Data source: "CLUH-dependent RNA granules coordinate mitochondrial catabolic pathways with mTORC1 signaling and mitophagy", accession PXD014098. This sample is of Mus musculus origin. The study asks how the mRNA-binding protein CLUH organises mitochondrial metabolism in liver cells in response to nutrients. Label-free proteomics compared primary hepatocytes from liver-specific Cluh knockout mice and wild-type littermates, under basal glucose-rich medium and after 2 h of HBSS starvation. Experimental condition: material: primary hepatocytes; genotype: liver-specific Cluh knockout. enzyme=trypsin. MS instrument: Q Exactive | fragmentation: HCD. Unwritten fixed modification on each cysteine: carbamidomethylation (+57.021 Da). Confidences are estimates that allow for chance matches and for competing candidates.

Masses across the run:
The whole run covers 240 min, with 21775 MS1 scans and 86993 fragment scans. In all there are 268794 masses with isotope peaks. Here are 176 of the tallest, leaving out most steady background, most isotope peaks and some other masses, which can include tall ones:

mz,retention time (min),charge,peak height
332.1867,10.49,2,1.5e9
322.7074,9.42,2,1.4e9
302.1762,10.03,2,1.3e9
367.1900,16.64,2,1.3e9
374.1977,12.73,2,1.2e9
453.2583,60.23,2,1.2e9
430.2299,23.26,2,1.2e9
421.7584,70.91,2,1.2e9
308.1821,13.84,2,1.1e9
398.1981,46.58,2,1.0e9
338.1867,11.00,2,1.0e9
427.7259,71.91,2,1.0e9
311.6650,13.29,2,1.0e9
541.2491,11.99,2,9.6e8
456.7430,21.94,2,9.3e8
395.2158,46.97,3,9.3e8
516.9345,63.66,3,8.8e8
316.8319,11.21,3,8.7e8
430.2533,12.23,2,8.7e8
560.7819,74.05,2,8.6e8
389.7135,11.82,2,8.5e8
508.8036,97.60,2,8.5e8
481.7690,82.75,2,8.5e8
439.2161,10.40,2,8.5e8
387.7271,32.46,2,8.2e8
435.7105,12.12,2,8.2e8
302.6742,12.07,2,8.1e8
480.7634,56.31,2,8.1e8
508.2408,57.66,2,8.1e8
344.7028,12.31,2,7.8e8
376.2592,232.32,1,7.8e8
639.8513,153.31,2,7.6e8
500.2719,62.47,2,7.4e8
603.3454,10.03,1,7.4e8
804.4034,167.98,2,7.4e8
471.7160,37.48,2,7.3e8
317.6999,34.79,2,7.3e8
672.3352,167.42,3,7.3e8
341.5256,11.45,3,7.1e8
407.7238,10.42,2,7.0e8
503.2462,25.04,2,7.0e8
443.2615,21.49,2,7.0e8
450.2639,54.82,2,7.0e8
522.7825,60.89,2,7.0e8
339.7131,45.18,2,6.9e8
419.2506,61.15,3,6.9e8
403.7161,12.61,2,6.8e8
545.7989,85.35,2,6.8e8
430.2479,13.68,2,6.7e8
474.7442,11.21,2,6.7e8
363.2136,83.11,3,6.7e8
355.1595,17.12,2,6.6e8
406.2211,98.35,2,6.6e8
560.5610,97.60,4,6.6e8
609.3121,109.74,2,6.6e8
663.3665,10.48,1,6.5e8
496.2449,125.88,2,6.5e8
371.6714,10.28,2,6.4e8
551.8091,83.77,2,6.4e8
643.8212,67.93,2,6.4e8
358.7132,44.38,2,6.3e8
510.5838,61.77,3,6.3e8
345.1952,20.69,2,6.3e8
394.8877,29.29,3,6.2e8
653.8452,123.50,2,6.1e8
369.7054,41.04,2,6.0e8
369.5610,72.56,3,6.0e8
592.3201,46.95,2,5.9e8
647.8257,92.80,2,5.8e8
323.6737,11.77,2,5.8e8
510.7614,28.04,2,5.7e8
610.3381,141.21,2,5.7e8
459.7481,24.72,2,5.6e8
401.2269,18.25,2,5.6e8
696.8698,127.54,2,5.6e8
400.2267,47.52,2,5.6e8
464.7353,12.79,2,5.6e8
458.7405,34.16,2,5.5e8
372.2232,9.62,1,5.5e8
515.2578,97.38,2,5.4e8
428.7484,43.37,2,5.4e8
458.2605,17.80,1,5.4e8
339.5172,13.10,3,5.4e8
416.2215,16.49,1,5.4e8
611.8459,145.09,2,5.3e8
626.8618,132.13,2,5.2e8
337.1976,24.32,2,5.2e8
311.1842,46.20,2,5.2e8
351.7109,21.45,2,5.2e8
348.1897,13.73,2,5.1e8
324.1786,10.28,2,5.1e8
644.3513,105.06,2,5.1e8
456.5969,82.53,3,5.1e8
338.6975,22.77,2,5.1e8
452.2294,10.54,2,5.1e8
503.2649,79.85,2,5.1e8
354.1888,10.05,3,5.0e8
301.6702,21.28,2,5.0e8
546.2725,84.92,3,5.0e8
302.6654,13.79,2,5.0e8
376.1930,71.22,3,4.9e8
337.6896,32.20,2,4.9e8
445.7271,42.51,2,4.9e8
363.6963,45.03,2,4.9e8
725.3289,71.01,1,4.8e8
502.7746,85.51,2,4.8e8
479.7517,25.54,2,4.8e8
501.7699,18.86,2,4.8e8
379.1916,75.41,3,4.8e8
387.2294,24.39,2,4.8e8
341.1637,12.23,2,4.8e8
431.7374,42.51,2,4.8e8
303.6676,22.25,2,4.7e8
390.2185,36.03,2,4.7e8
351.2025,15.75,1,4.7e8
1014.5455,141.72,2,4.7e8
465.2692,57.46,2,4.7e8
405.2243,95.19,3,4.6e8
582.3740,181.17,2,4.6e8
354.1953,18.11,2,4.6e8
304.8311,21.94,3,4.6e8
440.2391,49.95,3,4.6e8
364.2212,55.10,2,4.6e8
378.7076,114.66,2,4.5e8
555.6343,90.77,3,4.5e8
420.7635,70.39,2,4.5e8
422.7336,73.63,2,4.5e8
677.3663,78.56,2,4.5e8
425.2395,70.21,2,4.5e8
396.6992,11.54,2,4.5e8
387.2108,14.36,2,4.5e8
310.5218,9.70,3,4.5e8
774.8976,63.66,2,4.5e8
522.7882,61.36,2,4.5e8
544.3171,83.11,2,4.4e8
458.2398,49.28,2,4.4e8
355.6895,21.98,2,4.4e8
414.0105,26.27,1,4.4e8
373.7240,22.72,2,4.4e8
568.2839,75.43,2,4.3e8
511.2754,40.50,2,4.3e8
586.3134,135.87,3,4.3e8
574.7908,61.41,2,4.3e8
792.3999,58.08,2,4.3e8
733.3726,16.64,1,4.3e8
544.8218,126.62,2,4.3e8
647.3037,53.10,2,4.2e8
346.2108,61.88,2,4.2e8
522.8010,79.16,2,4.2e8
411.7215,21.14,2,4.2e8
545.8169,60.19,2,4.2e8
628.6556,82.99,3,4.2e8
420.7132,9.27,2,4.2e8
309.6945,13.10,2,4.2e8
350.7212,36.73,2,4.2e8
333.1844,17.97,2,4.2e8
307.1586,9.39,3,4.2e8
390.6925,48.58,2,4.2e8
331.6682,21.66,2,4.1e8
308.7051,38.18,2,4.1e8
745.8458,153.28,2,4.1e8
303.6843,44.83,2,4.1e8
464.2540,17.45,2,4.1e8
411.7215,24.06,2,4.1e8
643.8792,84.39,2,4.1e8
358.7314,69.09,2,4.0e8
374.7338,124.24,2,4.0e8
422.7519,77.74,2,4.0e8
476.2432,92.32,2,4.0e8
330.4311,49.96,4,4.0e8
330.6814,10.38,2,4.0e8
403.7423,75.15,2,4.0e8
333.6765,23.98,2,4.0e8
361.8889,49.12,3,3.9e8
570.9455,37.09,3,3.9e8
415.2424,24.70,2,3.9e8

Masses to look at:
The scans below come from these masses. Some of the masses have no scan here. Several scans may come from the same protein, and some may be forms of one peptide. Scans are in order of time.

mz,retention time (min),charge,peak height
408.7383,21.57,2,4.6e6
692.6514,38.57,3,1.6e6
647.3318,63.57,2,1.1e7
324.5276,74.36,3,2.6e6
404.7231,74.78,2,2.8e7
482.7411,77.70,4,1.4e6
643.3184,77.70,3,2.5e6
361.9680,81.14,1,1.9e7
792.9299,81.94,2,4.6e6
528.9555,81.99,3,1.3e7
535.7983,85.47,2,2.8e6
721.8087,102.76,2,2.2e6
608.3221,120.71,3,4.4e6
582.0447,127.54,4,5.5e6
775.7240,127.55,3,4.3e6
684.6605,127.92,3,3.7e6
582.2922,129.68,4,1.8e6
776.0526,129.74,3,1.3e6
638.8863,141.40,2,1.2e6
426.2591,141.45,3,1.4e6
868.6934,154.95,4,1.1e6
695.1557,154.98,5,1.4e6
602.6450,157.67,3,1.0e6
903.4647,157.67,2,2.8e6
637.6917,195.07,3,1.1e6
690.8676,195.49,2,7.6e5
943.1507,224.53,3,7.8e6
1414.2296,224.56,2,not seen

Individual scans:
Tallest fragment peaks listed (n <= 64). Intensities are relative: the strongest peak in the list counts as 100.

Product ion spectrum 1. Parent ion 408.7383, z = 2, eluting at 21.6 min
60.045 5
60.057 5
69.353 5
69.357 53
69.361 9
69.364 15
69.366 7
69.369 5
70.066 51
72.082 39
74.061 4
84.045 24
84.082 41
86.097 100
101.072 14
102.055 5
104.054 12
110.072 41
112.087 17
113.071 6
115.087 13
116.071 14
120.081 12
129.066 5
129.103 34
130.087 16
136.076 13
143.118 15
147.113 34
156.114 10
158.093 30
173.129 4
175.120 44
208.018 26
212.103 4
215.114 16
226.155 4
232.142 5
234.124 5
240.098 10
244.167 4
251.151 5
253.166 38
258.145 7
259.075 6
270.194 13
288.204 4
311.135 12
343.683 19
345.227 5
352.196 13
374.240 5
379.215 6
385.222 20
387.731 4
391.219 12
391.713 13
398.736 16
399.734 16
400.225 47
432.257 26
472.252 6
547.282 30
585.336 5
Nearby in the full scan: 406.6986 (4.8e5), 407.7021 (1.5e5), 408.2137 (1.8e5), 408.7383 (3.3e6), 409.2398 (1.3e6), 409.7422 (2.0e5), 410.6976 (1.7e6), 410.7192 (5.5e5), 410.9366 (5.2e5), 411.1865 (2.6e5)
Candidate: LRDSLGR
Confidence: near certain, 99%
Protein: Complex I assembly factor ACAD9, mitochondrial (Acad9, Q8JZN5)
Annotation: 60.045 imm. S; 86.097 imm. L/I; 112.087 imm. R-NH3; 158.093 y1-NH3+; 175.120 y1+; 215.114 y2-NH3+; 232.142 y2+; 253.166 b2-NH3+; 258.145 internal SLG; 270.194 b2+; 343.683 y6-NH3++; 345.227 y3+; 352.196 y6++; 385.222 b3+; 399.734 p-H2O++; 400.225 p-NH3++; 432.257 y4+; 472.252 b4+; 547.282 y5+; 585.336 b5+

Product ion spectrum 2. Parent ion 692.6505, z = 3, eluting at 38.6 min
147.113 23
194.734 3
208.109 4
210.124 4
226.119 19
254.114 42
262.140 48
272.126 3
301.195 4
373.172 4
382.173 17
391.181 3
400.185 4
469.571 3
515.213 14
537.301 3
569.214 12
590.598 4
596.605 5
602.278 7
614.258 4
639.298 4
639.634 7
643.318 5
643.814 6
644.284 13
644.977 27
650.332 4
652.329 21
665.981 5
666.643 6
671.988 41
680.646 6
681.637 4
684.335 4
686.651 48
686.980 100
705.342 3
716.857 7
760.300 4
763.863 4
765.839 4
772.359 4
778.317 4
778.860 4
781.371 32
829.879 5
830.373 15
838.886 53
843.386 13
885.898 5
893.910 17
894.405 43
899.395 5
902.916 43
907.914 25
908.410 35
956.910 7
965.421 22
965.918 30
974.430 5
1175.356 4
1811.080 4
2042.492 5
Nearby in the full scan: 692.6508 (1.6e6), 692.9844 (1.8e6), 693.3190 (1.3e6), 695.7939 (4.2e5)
Candidate: none found

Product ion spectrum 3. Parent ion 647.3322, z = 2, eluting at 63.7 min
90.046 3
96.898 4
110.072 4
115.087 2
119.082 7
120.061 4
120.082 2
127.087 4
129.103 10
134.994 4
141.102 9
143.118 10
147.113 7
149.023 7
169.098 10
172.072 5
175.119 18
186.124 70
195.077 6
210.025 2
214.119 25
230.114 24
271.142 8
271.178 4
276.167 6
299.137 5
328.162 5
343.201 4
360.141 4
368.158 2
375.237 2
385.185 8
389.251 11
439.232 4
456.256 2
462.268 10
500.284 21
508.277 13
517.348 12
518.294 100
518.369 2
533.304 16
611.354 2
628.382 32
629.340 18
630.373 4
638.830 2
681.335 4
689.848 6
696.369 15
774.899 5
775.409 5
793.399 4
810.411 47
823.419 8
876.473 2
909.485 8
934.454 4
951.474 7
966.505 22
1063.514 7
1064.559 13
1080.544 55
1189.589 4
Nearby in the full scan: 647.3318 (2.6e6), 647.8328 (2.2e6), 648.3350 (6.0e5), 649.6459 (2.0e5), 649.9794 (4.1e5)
Candidate: NVNGVNYASVTR
Confidence: near certain, 99%
Protein: Cathepsin Z (Ctsz, Q9WUU7)
Annotation: 172.072 internal NG; 175.119 y1+; 186.124 a2+; 214.119 b2+; 271.142 internal VNG; 276.167 y2+; 328.162 b3+; 368.158 b4-NH3+; 375.237 y3+; 385.185 b4+; 462.268 y4+; 533.304 y5+; 696.369 y6+; 810.411 y7+; 909.485 y8+; 966.505 y9+; 1063.514 y10-NH3+; 1080.544 y10+

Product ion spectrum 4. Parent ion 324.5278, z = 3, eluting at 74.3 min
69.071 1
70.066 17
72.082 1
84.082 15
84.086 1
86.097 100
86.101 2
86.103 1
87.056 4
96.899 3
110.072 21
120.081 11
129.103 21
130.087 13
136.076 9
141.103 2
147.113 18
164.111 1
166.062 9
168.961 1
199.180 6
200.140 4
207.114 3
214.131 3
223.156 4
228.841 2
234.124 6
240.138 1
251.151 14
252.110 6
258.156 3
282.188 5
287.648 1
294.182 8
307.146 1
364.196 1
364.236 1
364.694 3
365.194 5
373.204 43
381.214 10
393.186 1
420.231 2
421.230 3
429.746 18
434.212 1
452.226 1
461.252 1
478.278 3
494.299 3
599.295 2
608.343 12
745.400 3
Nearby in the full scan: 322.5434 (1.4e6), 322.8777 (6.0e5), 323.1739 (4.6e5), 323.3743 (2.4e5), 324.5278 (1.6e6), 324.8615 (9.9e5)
Candidate: LIHNLSFK
Confidence: near certain, 99%
Protein: N-sulfoglucosamine sulfohydrolase (Sgsh, Q9JHK6)
Annotation: 84.082 imm. K-NH3; 86.097 imm. L/I; 87.056 imm. N; 110.072 imm. H; 120.081 imm. F; 129.103 y1-H2O+; 130.087 y1-NH3+; 147.113 y1+; 199.180 a2+; 223.156 internal IH-CO; 251.151 internal IH; 252.110 internal HN; 294.182 y2+; 364.196 y6-H2O++; 364.236 b3+; 364.694 y6-NH3++; 365.194 internal IHN; 373.204 y6++; 381.214 y3+; 421.230 y7-NH3++; 429.746 y7++; 452.226 internal HNLS; 461.252 b4-NH3+; 478.278 b4+; 494.299 y4+; 608.343 y5+; 745.400 y6+

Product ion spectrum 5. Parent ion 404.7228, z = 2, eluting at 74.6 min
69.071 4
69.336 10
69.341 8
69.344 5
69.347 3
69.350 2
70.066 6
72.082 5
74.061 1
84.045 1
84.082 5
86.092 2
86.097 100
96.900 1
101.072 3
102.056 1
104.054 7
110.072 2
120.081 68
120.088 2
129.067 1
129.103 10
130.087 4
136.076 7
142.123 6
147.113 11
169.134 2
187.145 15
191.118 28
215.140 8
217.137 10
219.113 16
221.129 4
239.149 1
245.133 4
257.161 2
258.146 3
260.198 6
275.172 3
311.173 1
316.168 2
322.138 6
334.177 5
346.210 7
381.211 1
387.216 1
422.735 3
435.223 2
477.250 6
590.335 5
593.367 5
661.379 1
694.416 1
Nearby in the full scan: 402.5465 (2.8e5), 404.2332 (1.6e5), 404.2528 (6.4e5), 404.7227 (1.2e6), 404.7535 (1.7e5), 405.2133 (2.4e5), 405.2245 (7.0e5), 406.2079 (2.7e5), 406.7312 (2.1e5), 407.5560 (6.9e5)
Candidate: FALMAQK
Confidence: near certain, 99%
Protein: Complex I assembly factor ACAD9, mitochondrial (Acad9, Q8JZN5)
Annotation: 84.045 imm. Q-NH3; 84.082 imm. K-NH3; 86.097 imm. L/I; 101.072 imm. Q; 104.054 imm. M; 120.081 imm. F; 129.103 y1-H2O+; 130.087 y1-NH3+; 147.113 y1+; 191.118 a2+; 217.137 internal LM-CO; 219.113 b2+; 245.133 internal LM; 257.161 y2-H2O+; 258.146 y2-NH3+; 275.172 y2+; 316.168 internal ALM; 346.210 y3+; 477.250 y4+; 590.335 y5+; 661.379 y6+

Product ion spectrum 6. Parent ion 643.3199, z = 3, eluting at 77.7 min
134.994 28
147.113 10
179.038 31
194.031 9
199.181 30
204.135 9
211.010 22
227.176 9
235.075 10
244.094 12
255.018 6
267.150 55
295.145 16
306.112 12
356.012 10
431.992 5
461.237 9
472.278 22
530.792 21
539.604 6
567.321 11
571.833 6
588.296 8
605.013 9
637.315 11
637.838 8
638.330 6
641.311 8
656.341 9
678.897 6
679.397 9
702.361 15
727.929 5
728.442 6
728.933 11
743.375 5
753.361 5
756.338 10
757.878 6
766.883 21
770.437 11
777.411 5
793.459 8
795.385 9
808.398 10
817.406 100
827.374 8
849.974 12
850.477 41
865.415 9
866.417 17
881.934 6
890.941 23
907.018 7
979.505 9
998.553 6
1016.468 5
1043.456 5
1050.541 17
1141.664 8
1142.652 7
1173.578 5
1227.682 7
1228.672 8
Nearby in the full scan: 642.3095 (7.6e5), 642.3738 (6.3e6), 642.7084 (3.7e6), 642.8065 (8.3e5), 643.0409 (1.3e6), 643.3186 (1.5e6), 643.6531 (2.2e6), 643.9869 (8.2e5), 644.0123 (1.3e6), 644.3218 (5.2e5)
Candidate: FFTEEVDSRKIDQEGK
Confidence: near certain, 99%
Protein: Complex I assembly factor ACAD9, mitochondrial (Acad9, Q8JZN5)
Annotation: 147.113 y1+; 204.135 y2+; 267.150 a2+; 295.145 b2+; 461.237 y4+; 530.792 y9++; 637.315 p-H2O+++; 637.838 y11++; 702.361 y12++; 757.878 y13-H2O++; 766.883 y13++; 808.398 y14-H2O++; 817.406 y14++; 881.934 y15-H2O++; 890.941 y15++

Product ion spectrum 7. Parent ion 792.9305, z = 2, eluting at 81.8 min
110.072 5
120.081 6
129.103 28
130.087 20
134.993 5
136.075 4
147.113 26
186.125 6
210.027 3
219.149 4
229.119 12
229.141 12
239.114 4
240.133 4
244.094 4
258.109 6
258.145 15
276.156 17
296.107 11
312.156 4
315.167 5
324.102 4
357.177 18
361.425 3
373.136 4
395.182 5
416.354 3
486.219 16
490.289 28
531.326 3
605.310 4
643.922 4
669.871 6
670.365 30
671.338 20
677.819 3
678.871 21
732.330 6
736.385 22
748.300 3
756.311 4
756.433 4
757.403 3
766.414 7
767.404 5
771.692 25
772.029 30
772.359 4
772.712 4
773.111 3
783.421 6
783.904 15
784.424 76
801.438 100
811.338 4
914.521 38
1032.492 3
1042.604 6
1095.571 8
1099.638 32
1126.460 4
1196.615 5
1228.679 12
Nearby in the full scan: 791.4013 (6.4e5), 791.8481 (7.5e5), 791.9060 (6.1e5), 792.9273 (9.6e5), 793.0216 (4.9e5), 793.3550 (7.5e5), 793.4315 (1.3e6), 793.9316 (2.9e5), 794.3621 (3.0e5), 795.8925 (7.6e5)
Candidate: IDQEGKIPVDTLEK
Confidence: near certain, 99%
Protein: Complex I assembly factor ACAD9, mitochondrial (Acad9, Q8JZN5)
Annotation: 129.103 y1-H2O+; 130.087 y1-NH3+; 147.113 y1+; 186.125 internal GK; 229.119 b2+; 244.094 internal DQ; 258.109 internal QE; 258.145 y2-H2O+; 276.156 y2+; 312.156 internal PVD; 315.167 internal EGK; 357.177 b3+; 373.136 internal DQE; 486.219 b4+; 490.289 y4+; 605.310 y5+; 669.871 y12-H2O++; 670.365 y12-NH3++; 671.338 b6+; 678.871 y12++; 736.385 y13++; 766.414 b7-H2O+; 783.421 y7-H2O+; 784.424 b7+; 801.438 y7+; 914.521 y8+; 1095.571 b10+; 1099.638 y10+; 1196.615 b11+; 1228.679 y11+

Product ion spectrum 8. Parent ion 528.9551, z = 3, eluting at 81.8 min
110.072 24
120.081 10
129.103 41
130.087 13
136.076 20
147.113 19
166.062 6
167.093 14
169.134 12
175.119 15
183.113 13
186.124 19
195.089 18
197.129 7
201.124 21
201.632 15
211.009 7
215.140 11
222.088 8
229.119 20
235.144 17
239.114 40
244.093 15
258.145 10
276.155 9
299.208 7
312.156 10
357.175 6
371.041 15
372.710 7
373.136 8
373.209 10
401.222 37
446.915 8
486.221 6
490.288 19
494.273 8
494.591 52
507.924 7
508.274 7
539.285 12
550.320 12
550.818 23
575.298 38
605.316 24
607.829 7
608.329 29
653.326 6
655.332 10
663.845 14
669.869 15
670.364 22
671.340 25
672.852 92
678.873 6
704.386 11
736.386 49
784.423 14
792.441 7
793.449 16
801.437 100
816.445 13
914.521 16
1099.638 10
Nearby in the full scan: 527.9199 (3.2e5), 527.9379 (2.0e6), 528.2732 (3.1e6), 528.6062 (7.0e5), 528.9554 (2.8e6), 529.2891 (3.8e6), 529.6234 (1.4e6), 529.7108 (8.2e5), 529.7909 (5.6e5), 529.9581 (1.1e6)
Same neutral mass as scan 7, in a different charge state and at about the same time. The peaks in common include scan 7's y2+, y4+, y5+, y7+, y8+, y10+, y12++ and y13++.
Candidate: IDQEGKIPVDTLEK
Confidence: near certain, 99%
Protein: Complex I assembly factor ACAD9, mitochondrial (Acad9, Q8JZN5)
Annotation: 129.103 y1-H2O+; 130.087 y1-NH3+; 147.113 y1+; 169.134 internal PV-CO; 186.124 internal GK; 197.129 internal PV; 201.124 a2+; 215.140 internal TL; 229.119 b2+; 244.093 internal DQ; 258.145 y2-H2O+; 276.155 y2+; 299.208 internal GKI; 312.156 internal PVD; 357.175 b3+; 373.136 internal DQE; 401.222 y7++; 486.221 b4+; 490.288 y4+; 539.285 b10-H2O++; 550.320 y10++; 605.316 y5+; 653.326 b6-H2O+; 655.332 internal PVDTLE; 669.869 y12-H2O++; 670.364 y12-NH3++; 671.340 b6+; 678.873 y12++; 704.386 y6+; 736.386 y13++; 784.423 b7+; 801.437 y7+; 914.521 y8+; 1099.638 y10+

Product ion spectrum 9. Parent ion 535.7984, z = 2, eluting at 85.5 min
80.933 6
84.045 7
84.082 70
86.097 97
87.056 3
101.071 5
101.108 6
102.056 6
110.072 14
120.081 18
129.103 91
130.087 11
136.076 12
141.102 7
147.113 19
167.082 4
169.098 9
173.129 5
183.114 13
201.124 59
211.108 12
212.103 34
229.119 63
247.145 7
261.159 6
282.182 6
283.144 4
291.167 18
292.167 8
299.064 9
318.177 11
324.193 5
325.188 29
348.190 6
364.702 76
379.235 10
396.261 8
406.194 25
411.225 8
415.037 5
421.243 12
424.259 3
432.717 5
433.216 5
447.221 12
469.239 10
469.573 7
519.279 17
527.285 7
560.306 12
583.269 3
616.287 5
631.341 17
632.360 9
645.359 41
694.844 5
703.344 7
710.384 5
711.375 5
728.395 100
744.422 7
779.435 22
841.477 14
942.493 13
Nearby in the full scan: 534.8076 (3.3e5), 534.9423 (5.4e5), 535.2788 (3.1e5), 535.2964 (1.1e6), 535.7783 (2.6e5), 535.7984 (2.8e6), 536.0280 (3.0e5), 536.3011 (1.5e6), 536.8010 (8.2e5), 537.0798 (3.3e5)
Candidate: KYFILN[Deamidated]GSK
Confidence: near certain, 99%
Protein: Complex I assembly factor ACAD9, mitochondrial (Acad9, Q8JZN5)
Annotation: 84.082 imm. K-NH3; 86.097 imm. L/I; 101.108 a1+; 120.081 imm. F; 129.103 y1-H2O+; 130.087 y1-NH3+; 136.076 imm. Y; 147.113 y1+; 291.167 y3+; 292.167 b2+; 406.194 y4+; 519.279 y5+; 527.285 p-NH3++; 632.360 y6+; 779.435 y7+; 942.493 y8+
Another precursor seems to contribute: EVLPALEGNK, 2+, precursor 535.30. Ions: 229.119 b2+; 261.159 y2+; 318.177 y3+; 447.221 y4+; 560.306 y5+; 631.341 y6+; 728.395 y7+; 841.477 y8+

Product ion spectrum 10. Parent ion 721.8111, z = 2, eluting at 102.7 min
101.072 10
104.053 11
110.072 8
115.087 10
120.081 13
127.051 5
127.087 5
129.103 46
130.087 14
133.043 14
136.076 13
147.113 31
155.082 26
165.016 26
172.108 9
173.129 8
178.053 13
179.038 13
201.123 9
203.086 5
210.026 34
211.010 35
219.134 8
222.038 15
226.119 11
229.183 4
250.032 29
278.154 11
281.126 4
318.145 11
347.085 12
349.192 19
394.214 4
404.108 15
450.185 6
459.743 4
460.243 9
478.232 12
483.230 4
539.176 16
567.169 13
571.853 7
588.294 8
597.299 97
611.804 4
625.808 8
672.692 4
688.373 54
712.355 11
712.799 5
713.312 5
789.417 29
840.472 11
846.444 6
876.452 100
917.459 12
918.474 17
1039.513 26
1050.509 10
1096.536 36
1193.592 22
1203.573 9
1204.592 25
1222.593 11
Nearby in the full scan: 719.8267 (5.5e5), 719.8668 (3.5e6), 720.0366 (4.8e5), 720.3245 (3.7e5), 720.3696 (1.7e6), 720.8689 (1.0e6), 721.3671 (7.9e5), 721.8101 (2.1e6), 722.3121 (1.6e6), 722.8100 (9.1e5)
Candidate: unassigned

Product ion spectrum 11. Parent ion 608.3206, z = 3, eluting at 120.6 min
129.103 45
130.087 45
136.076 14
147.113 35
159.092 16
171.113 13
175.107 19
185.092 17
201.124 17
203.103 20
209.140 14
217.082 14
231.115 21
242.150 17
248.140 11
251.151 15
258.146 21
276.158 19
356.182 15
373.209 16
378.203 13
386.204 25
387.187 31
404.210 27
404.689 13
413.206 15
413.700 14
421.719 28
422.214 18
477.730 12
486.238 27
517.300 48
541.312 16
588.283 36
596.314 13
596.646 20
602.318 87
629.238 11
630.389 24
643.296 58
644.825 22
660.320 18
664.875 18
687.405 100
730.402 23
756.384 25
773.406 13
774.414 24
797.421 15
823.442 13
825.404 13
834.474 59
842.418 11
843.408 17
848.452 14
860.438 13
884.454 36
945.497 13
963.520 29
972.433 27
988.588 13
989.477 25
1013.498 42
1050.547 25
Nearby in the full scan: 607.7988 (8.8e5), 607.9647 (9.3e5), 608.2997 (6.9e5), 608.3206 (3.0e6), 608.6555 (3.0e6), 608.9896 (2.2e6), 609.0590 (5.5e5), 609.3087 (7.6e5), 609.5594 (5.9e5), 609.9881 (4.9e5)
Candidate: QFNRNLSEFGLIQEK
Confidence: near certain, 99%
Protein: Complex I assembly factor ACAD9, mitochondrial (Acad9, Q8JZN5)
Annotation: 129.103 y1-H2O+; 130.087 y1-NH3+; 147.113 y1+; 171.113 internal GL; 201.124 internal LS; 217.082 internal SE; 242.150 internal IQ; 248.140 a2+; 258.146 y2-H2O+; 276.158 y2+; 378.203 b6-H2O++; 386.204 y3-H2O+; 387.187 y3-NH3+; 404.210 y3+; 421.719 b7-H2O++; 422.214 b7-NH3++; 486.238 b8-H2O++; 517.300 y4+; 588.283 b10-H2O++; 602.318 p-H2O+++; 630.389 y5+; 643.296 b5-NH3+; 644.825 b11-H2O++; 660.320 b5+; 687.405 y6+; 756.384 b6-NH3+; 773.406 b6+; 774.414 b13++; 834.474 y7+; 842.418 b7-H2O+; 843.408 b7-NH3+; 860.438 b7+; 945.497 y8-H2O+; 963.520 y8+; 989.477 b8+; 1050.547 y9+

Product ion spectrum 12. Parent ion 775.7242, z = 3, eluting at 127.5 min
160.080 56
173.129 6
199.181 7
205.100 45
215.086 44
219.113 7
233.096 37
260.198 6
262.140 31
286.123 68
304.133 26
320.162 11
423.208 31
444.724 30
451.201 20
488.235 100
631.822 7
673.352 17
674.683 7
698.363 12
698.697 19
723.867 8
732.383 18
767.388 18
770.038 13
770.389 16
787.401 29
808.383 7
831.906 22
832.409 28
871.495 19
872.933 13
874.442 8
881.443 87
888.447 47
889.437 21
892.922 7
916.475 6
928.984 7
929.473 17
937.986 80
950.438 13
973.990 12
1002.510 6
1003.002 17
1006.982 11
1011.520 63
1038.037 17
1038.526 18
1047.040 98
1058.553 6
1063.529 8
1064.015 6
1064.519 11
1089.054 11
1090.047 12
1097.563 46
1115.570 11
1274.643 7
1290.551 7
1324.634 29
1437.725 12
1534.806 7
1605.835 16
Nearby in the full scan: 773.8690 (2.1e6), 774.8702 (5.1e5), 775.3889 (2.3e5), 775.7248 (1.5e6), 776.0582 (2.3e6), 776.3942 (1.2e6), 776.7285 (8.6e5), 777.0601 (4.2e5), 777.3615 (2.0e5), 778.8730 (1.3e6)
Candidate: MTAFIVERDFGGITNGKPEDK
Confidence: near certain, 99%
Protein: Complex I assembly factor ACAD9, mitochondrial (Acad9, Q8JZN5)
Annotation: 205.100 a2+; 215.086 b2-H2O+; 219.113 internal AF; 233.096 b2+; 262.140 y2+; 286.123 b3-H2O+; 304.133 b3+; 320.162 internal TAF; 423.208 a4+; 444.724 y8++; 451.201 b4+; 488.235 y4+; 631.822 y12++; 673.352 y6+; 674.683 y18+++; 698.363 y19+++; 698.697 y19+++ M+1; 767.388 y14++; 787.401 y7+; 831.906 y15++; 832.409 y15++ M+1; 872.933 y16-NH3++; 881.443 y16++; 888.447 y8+; 928.984 y17-H2O++; 929.473 y17-NH3++; 937.986 y17++; 1002.510 y18-H2O++; 1003.002 y18-NH3++; 1011.520 y18++; 1038.037 y19-H2O++; 1038.526 y19-NH3++; 1047.040 y19++; 1058.553 y10+; 1063.529 b9+; 1089.054 y20-NH3++; 1097.563 y20++; 1115.570 y11+; 1324.634 b12+; 1437.725 b13+

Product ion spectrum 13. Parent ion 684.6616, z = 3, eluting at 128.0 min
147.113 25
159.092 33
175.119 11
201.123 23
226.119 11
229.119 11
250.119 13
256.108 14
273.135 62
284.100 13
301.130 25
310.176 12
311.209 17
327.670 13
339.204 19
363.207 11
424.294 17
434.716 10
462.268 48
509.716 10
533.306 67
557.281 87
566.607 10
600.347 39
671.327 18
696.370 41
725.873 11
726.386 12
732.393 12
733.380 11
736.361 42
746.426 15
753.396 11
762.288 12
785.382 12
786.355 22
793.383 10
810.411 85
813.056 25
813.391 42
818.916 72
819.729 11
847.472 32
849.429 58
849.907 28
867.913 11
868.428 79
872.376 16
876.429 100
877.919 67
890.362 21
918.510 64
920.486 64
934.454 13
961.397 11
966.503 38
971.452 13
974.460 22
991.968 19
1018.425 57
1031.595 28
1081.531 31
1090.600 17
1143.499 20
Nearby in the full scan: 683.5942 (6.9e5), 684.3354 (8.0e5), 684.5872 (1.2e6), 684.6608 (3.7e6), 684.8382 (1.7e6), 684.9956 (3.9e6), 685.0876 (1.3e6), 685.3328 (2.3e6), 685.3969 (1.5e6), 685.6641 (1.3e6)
Against scan 3, the neutral mass is about 758.31 Da heavier. Shared peaks include scan 3's y1+, y4+, y5+, y6+, y7+ and y9+. Shifted by that mass: that scan's b4+ to 1143.499 (b9+ here).
Candidate: NWDWRNVN[Deamidated]GVNYASVTR
Confidence: near certain, 99%
Protein: Cathepsin Z (Ctsz, Q9WUU7)
Annotation: 159.092 imm. W; 175.119 y1+; 273.135 a2+; 284.100 b2-NH3+; 301.130 b2+; 462.268 y4+; 533.306 y5+; 696.370 y6+; 725.873 y13++; 793.383 y7-NH3+; 810.411 y7+; 818.916 y14++; 867.913 y15-NH3++; 872.376 b6+; 876.429 y15++; 966.503 y9+; 971.452 b7+; 1081.531 y10+; 1143.499 b9+

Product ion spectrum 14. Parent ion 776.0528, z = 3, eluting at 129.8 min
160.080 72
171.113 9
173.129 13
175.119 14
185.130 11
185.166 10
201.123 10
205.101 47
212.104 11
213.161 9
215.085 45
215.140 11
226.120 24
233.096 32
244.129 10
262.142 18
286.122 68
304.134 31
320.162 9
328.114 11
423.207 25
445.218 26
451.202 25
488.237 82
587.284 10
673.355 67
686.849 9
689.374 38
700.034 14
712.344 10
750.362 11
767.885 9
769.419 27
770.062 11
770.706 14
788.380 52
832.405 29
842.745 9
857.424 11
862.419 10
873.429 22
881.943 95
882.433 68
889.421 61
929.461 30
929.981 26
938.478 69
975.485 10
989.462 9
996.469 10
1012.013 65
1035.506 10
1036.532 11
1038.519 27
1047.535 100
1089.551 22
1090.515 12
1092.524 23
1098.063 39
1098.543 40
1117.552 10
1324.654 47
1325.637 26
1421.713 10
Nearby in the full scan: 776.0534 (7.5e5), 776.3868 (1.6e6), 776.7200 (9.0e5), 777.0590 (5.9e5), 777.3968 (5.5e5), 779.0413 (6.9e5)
Against scan 12, this peptide measures about 0.99 Da heavier. The peaks in common include that scan's b2+, b3+, b4+, b12+, y2+, y4+ and y6+. Shifted by that mass, divided by the ion's charge: that scan's y7+ to 788.380, y8+ to 889.421, y8++ to 445.218, y14++ to 767.885, y15++ to 832.405.
Candidate: MTAFIVERDFGGITN[Deamidated]GKPEDK
Confidence: near certain, 99%
Protein: Complex I assembly factor ACAD9, mitochondrial (Acad9, Q8JZN5)
Annotation: 171.113 internal GI; 185.166 internal IV-CO; 205.101 a2+; 213.161 internal IV; 215.085 b2-H2O+; 215.140 internal IT; 233.096 b2+; 244.129 y2-H2O+; 262.142 y2+; 286.122 b3-H2O+; 304.134 b3+; 320.162 internal TAF; 423.207 a4+; 445.218 y8++; 451.202 b4+; 488.237 y4+; 673.355 y6+; 767.885 y14++; 770.062 p-H2O+++; 788.380 y7+; 832.405 y15++; 873.429 y16-NH3++; 881.943 y16++; 889.421 y8+; 929.461 y17-H2O++; 938.478 y17++; 1012.013 y18++; 1038.519 y19-H2O++; 1047.535 y19++; 1089.551 y20-NH3++; 1090.515 b20++; 1098.063 y20++; 1098.543 y11-H2O+; 1324.654 b12+

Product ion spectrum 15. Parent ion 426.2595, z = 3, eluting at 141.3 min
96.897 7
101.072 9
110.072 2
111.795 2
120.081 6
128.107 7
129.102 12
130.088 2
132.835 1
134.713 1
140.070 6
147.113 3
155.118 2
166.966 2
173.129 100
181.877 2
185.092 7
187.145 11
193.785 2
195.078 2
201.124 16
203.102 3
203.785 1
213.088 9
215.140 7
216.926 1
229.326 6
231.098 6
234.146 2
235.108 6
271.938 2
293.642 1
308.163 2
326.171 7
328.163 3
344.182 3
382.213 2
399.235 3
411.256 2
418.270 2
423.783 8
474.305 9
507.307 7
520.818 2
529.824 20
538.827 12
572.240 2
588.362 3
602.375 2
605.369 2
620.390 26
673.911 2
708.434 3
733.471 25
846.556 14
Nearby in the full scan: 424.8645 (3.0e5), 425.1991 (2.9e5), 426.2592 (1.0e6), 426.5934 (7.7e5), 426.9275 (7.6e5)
Candidate: TVETLLLRFGK
Confidence: near certain, 99%
Protein: Complex I assembly factor ACAD9, mitochondrial (Acad9, Q8JZN5)
Annotation: 120.081 imm. F; 129.102 y1-H2O+; 130.088 y1-NH3+; 147.113 y1+; 173.129 a2+; 187.145 internal TL-CO; 201.124 b2+; 203.102 internal ET-CO; 213.088 internal ET-H2O; 215.140 internal TL; 231.098 internal ET; 326.171 internal ETL-H2O; 344.182 internal ETL; 423.783 y7++; 474.305 y8++; 507.307 y4+; 529.824 y9-H2O++; 538.827 y9++; 588.362 y10++; 620.390 y5+; 733.471 y6+; 846.556 y7+

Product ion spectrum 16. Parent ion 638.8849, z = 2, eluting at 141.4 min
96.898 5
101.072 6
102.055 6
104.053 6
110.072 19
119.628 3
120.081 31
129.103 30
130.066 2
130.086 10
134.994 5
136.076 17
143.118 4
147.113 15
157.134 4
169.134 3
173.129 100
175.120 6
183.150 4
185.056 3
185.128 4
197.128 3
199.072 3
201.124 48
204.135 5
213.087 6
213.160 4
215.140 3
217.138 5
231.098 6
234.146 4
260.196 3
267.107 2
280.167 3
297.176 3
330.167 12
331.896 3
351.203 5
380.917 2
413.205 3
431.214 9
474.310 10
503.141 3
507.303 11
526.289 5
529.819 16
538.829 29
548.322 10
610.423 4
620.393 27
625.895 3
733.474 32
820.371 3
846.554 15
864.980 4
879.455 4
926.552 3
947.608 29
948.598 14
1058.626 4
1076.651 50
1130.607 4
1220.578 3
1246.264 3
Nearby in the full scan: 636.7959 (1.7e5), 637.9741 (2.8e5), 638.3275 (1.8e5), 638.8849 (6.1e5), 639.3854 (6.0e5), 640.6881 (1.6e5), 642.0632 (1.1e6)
The same neutral mass as scan 15, at another charge and at about the same time. Recurring here: that scan's b2+, y1+, y4+, y5+, y6+, y7+, y8++ and y9++.
Candidate: TVETLLLRFGK
Confidence: near certain, 99%
Protein: Complex I assembly factor ACAD9, mitochondrial (Acad9, Q8JZN5)
Annotation: 102.055 imm. E; 120.081 imm. F; 129.103 y1-H2O+; 130.086 y1-NH3+; 147.113 y1+; 173.129 a2+; 197.128 internal TL-H2O; 201.124 b2+; 204.135 y2+; 213.087 internal ET-H2O; 215.140 internal TL; 231.098 internal ET; 330.167 b3+; 351.203 y3+; 413.205 b4-H2O+; 431.214 b4+; 474.310 y8++; 507.303 y4+; 526.289 b5-H2O+; 529.819 y9-H2O++; 538.829 y9++; 620.393 y5+; 733.474 y6+; 846.554 y7+; 947.608 y8+; 1076.651 y9+

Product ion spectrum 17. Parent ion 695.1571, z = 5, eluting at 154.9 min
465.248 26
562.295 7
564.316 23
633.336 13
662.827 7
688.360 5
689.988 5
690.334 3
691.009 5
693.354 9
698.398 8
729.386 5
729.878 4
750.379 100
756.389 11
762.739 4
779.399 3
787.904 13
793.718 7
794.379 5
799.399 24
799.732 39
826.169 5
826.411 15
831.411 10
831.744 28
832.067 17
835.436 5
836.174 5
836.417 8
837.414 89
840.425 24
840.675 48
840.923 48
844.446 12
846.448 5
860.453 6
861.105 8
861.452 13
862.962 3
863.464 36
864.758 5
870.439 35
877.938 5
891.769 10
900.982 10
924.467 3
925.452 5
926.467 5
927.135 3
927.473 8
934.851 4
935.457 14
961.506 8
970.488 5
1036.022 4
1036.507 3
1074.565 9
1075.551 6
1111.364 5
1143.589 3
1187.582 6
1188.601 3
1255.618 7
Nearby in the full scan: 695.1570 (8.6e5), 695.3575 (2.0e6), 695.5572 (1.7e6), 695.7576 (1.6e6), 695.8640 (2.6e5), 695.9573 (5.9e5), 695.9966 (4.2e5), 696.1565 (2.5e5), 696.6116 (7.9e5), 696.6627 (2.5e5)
Candidate: LGIRGSNTCEVHFENTRVPVENVLGEVGGGFK
Confidence: very likely, 90%
Protein: Complex I assembly factor ACAD9, mitochondrial (Acad9, Q8JZN5)
Annotation: 465.248 y5+; 564.316 y6+; 662.827 b12++; 691.009 b18+++; 693.354 y7+; 698.398 b7+; 750.379 y8+; 756.389 b20+++; 799.399 b21+++; 799.732 b21+++ M+1; 837.414 b22+++; 846.448 y9-NH3+; 863.464 y9+; 870.439 b23+++; 891.769 y24+++; 925.452 y25+++; 927.135 b25+++; 927.473 b25+++ M+1; 1036.022 b18++; 1074.565 y20++; 1075.551 b19-H2O++; 1187.582 b11+; 1188.601 y12-NH3+; 1255.618 b22++

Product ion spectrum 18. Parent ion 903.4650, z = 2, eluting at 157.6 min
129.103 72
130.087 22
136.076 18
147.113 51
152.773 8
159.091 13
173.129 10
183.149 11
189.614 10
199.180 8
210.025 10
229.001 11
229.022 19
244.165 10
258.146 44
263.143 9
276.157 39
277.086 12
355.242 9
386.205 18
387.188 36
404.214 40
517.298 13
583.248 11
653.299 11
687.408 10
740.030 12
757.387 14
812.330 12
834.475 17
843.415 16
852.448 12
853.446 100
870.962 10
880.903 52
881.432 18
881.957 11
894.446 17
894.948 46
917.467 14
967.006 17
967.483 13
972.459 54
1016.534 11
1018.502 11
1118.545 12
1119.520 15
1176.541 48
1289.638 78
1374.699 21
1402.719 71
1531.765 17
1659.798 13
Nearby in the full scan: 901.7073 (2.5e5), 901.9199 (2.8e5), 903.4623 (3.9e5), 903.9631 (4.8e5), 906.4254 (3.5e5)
Relative to scan 11, the neutral mass is about 17.02 Da lighter. The peaks in common include scan 11's y1+, y2+, y3+, y4+, y6+ and y7+. Shifted by that mass: that scan's b7+ to 843.415, b8+ to 972.459.
Candidate: [Gln->pyro-Glu]-QFNRNLSEFGLIQEK
Confidence: near certain, 99%
Protein: Complex I assembly factor ACAD9, mitochondrial (Acad9, Q8JZN5)
Annotation: 129.103 y1-H2O+; 130.087 y1-NH3+; 147.113 y1+; 258.146 y2-H2O+; 276.157 y2+; 386.205 y3-H2O+; 387.188 y3-NH3+; 404.214 y3+; 517.298 y4+; 687.408 y6+; 757.387 b13-NH3++; 834.475 y7+; 843.415 b7+; 894.446 p-H2O++; 894.948 p-NH3++; 972.459 b8+; 1119.520 b9+; 1176.541 b10+; 1289.638 b11+; 1402.719 b12+; 1659.798 b14+

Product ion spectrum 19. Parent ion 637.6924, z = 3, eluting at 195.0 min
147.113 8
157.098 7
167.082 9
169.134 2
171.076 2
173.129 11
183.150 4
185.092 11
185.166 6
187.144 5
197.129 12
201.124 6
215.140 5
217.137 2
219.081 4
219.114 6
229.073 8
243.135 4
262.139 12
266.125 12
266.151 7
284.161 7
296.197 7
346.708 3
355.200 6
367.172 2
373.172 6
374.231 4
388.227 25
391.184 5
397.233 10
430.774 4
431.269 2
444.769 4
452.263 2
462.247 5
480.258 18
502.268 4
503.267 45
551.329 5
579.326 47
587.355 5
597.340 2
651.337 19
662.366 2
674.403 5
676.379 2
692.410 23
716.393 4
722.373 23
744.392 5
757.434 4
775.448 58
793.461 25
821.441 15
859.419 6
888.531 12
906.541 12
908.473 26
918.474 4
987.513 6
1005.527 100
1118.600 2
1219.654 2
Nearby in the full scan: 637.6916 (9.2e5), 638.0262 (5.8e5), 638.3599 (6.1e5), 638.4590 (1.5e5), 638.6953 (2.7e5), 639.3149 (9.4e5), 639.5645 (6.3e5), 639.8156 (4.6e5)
Candidate: HQTLVLTLPSVAFLEDK
Confidence: near certain, 99%
Protein: Large ribosomal subunit protein uL4m (Mrpl4, Q9DCU6)
Annotation: 147.113 y1+; 157.098 internal PS-CO; 167.082 internal PS-H2O; 185.092 internal PS; 187.144 internal TL-CO; 197.129 internal TL-H2O; 215.140 internal TL; 219.114 internal AF; 243.135 internal LE; 262.139 y2+; 266.125 b2+; 266.151 internal PSV-H2O; 284.161 internal PSV; 346.708 b6++; 355.200 internal PSVA; 367.172 b3+; 373.172 y3-H2O+; 388.227 b7-H2O++; 391.184 y3+; 397.233 b7++; 431.269 internal VAFL; 444.769 b8-H2O++; 452.263 a4+; 462.247 b4-H2O+; 480.258 b4+; 502.268 internal PSVAF; 503.267 y9++; 551.329 a5+; 579.326 b5+; 651.337 y5+; 674.403 b6-H2O+; 692.410 b6+; 722.373 y6+; 775.448 b7-H2O+; 793.461 b7+; 821.441 y7+; 888.531 b8-H2O+; 906.541 b8+; 908.473 y8+; 987.513 y9-H2O+; 1005.527 y9+; 1219.654 y11+

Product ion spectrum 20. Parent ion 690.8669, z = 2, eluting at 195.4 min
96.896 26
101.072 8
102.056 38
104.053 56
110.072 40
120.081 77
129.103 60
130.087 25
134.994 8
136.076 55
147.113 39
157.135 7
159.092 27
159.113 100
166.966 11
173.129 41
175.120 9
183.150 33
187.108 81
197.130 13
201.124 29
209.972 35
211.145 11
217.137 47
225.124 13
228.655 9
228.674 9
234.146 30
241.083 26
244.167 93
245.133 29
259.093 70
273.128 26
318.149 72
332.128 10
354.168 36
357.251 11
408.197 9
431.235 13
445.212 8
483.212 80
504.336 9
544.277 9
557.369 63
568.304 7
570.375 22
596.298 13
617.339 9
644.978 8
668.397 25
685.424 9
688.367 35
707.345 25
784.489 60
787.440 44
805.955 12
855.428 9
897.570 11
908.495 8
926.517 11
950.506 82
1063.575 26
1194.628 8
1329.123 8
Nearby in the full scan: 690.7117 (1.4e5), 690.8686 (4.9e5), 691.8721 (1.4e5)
Candidate: SVMLYVAEMIPK
Confidence: near certain, 99%
Protein: Signal recognition particle 19 kDa protein (Q8BZ07)
Annotation: 102.056 imm. E; 104.053 imm. M; 129.103 y1-H2O+; 130.087 y1-NH3+; 136.076 imm. Y; 147.113 y1+; 159.113 a2+; 187.108 b2+; 244.167 y2+; 318.149 b3+; 332.128 internal AEM; 357.251 y3+; 408.197 internal MLY; 431.235 b4+; 445.212 internal AEMI; 617.339 y5+; 688.367 y6+; 787.440 y7+; 950.506 y8+; 1194.628 y10+

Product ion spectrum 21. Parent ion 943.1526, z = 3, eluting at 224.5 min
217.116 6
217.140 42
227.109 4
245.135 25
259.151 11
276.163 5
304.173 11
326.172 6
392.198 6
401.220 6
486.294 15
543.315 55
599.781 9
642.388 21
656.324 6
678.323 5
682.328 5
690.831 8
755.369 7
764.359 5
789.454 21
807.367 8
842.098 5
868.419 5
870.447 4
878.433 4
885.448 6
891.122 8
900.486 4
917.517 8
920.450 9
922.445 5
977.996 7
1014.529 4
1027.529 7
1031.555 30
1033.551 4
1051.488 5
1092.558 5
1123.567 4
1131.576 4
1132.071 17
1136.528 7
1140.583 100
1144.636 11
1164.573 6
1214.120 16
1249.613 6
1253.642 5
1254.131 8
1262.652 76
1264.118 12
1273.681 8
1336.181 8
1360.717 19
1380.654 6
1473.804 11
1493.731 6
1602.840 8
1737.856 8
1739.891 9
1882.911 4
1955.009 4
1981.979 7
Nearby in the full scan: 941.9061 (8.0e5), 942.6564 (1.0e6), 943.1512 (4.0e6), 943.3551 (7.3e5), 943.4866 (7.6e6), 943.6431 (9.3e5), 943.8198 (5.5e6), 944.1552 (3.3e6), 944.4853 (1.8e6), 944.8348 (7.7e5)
Candidate: GVFPFPEVSQHELSEINQFVGPLEK
Confidence: near certain, 99%
Protein: Complex I assembly factor ACAD9, mitochondrial (Acad9, Q8JZN5)
Annotation: 326.172 internal PEV; 392.198 internal FPF; 401.220 b4+; 486.294 y4+; 543.315 y5+; 642.388 y6+; 678.323 internal PEVSQH; 789.454 y7+; 842.098 y22+++; 870.447 y15++; 891.122 y23+++; 900.486 y8-NH3+; 917.517 y8+; 977.996 y17++; 1014.529 y9-NH3+; 1027.529 y18++; 1031.555 y9+; 1131.576 y20-H2O++; 1132.071 y20-NH3++; 1140.583 y20++; 1144.636 y10+; 1214.120 y21++; 1253.642 y22-H2O++; 1254.131 y22-NH3++; 1262.652 y22++; 1273.681 y11+; 1336.181 y23++; 1360.717 y12+; 1473.804 y13+; 1602.840 y14+; 1739.891 y15+; 1955.009 y17+

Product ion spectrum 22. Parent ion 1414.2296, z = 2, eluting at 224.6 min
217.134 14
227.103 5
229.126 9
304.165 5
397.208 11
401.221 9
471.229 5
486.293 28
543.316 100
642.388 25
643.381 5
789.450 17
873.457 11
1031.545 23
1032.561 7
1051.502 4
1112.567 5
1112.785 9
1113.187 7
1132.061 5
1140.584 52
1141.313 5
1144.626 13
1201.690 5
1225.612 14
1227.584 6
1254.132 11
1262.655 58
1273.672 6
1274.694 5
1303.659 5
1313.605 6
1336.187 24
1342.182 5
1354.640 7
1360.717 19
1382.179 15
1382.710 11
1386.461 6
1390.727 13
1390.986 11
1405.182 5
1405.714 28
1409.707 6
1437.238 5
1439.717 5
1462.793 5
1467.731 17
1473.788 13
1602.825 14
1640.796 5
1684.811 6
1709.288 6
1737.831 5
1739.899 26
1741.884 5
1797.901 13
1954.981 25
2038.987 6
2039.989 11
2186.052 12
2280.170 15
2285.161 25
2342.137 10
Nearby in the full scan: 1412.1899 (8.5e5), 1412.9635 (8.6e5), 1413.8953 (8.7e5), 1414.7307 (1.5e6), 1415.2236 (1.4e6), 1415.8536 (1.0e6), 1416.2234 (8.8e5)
Same neutral mass as scan 21, at another charge and at about the same time. The peaks in common include scan 21's y12+, y13+, y14+, y15+, y17+, y20++, y22++ and y23++.
Candidate: GVFPFPEVSQHELSEINQFVGPLEK
Confidence: very likely, 90%
Protein: Complex I assembly factor ACAD9, mitochondrial (Acad9, Q8JZN5)
Annotation: 227.103 internal PE; 304.165 b3+; 397.208 internal GPLE; 401.221 b4+; 471.229 internal PFPE; 486.293 y4+; 543.316 y5+; 642.388 y6+; 789.450 y7+; 873.457 b8+; 1031.545 y9+; 1132.061 y20-NH3++; 1140.584 y20++; 1144.626 y10+; 1225.612 b11+; 1254.132 y22-NH3++; 1262.655 y22++; 1273.672 y11+; 1336.187 y23++; 1354.640 b12+; 1360.717 y12+; 1405.714 p-NH3++; 1467.731 b13+; 1473.788 y13+; 1602.825 y14+; 1739.899 y15+; 1954.981 y17+; 2038.987 b18+; 2039.989 b18+ M+1; 2186.052 b19+; 2280.170 y20+; 2285.161 b20+; 2342.137 b21+

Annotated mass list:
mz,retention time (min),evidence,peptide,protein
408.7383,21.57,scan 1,LRDSLGR,Acad9
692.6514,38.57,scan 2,unlabelled,-
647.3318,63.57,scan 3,NVNGVNYASVTR,Ctsz
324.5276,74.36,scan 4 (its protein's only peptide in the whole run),LIHNLSFK,Sgsh (rests on one peptide)
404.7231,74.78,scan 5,FALMAQK,Acad9
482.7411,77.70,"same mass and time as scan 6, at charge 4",FFTEEVDSRKIDQEGK,Acad9
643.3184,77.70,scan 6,FFTEEVDSRKIDQEGK,Acad9
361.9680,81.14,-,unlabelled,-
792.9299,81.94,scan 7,IDQEGKIPVDTLEK,Acad9
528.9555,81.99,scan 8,IDQEGKIPVDTLEK,Acad9
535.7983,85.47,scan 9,KYFILN[Deamidated]GSK,Acad9
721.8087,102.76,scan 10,unlabelled,-
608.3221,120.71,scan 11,QFNRNLSEFGLIQEK,Acad9
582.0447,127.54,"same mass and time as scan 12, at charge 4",MTAFIVERDFGGITNGKPEDK,Acad9
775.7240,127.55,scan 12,MTAFIVERDFGGITNGKPEDK,Acad9
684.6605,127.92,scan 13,NWDWRNVN[Deamidated]GVNYASVTR,Ctsz
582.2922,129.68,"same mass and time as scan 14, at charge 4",MTAFIVERDFGGITN[Deamidated]GKPEDK,Acad9
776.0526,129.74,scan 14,MTAFIVERDFGGITN[Deamidated]GKPEDK,Acad9
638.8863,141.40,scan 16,TVETLLLRFGK,Acad9
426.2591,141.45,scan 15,TVETLLLRFGK,Acad9
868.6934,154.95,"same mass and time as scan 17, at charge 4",LGIRGSNTCEVHFENTRVPVENVLGEVGGGFK,Acad9
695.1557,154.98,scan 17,LGIRGSNTCEVHFENTRVPVENVLGEVGGGFK,Acad9
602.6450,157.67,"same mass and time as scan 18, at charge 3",[Gln->pyro-Glu]-QFNRNLSEFGLIQEK,Acad9
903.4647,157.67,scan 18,[Gln->pyro-Glu]-QFNRNLSEFGLIQEK,Acad9
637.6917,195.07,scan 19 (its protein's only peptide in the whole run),HQTLVLTLPSVAFLEDK,Mrpl4 (rests on one peptide)
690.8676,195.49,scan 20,SVMLYVAEMIPK,Signal recognition particle 19 kDa protein (Q8BZ07)
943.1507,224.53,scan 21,GVFPFPEVSQHELSEINQFVGPLEK,Acad9
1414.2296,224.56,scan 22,GVFPFPEVSQHELSEINQFVGPLEK,Acad9

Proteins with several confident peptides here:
- Scans 1, 5, 6, 7, 8, 9, 11, 12, 14, 15, 16, 17, 18, 21 and 22: 10 peptides of Complex I assembly factor ACAD9, mitochondrial (Acad9, Q8JZN5). These scans cover residues 56-104, 207-215, 246-298, 335-356, 475-481 and 515-525 of its 625 residues.
- Scans 3 and 13: 2 peptides of Cathepsin Z (Ctsz, Q9WUU7). These scans cover residues 67-83 of its 306 residues.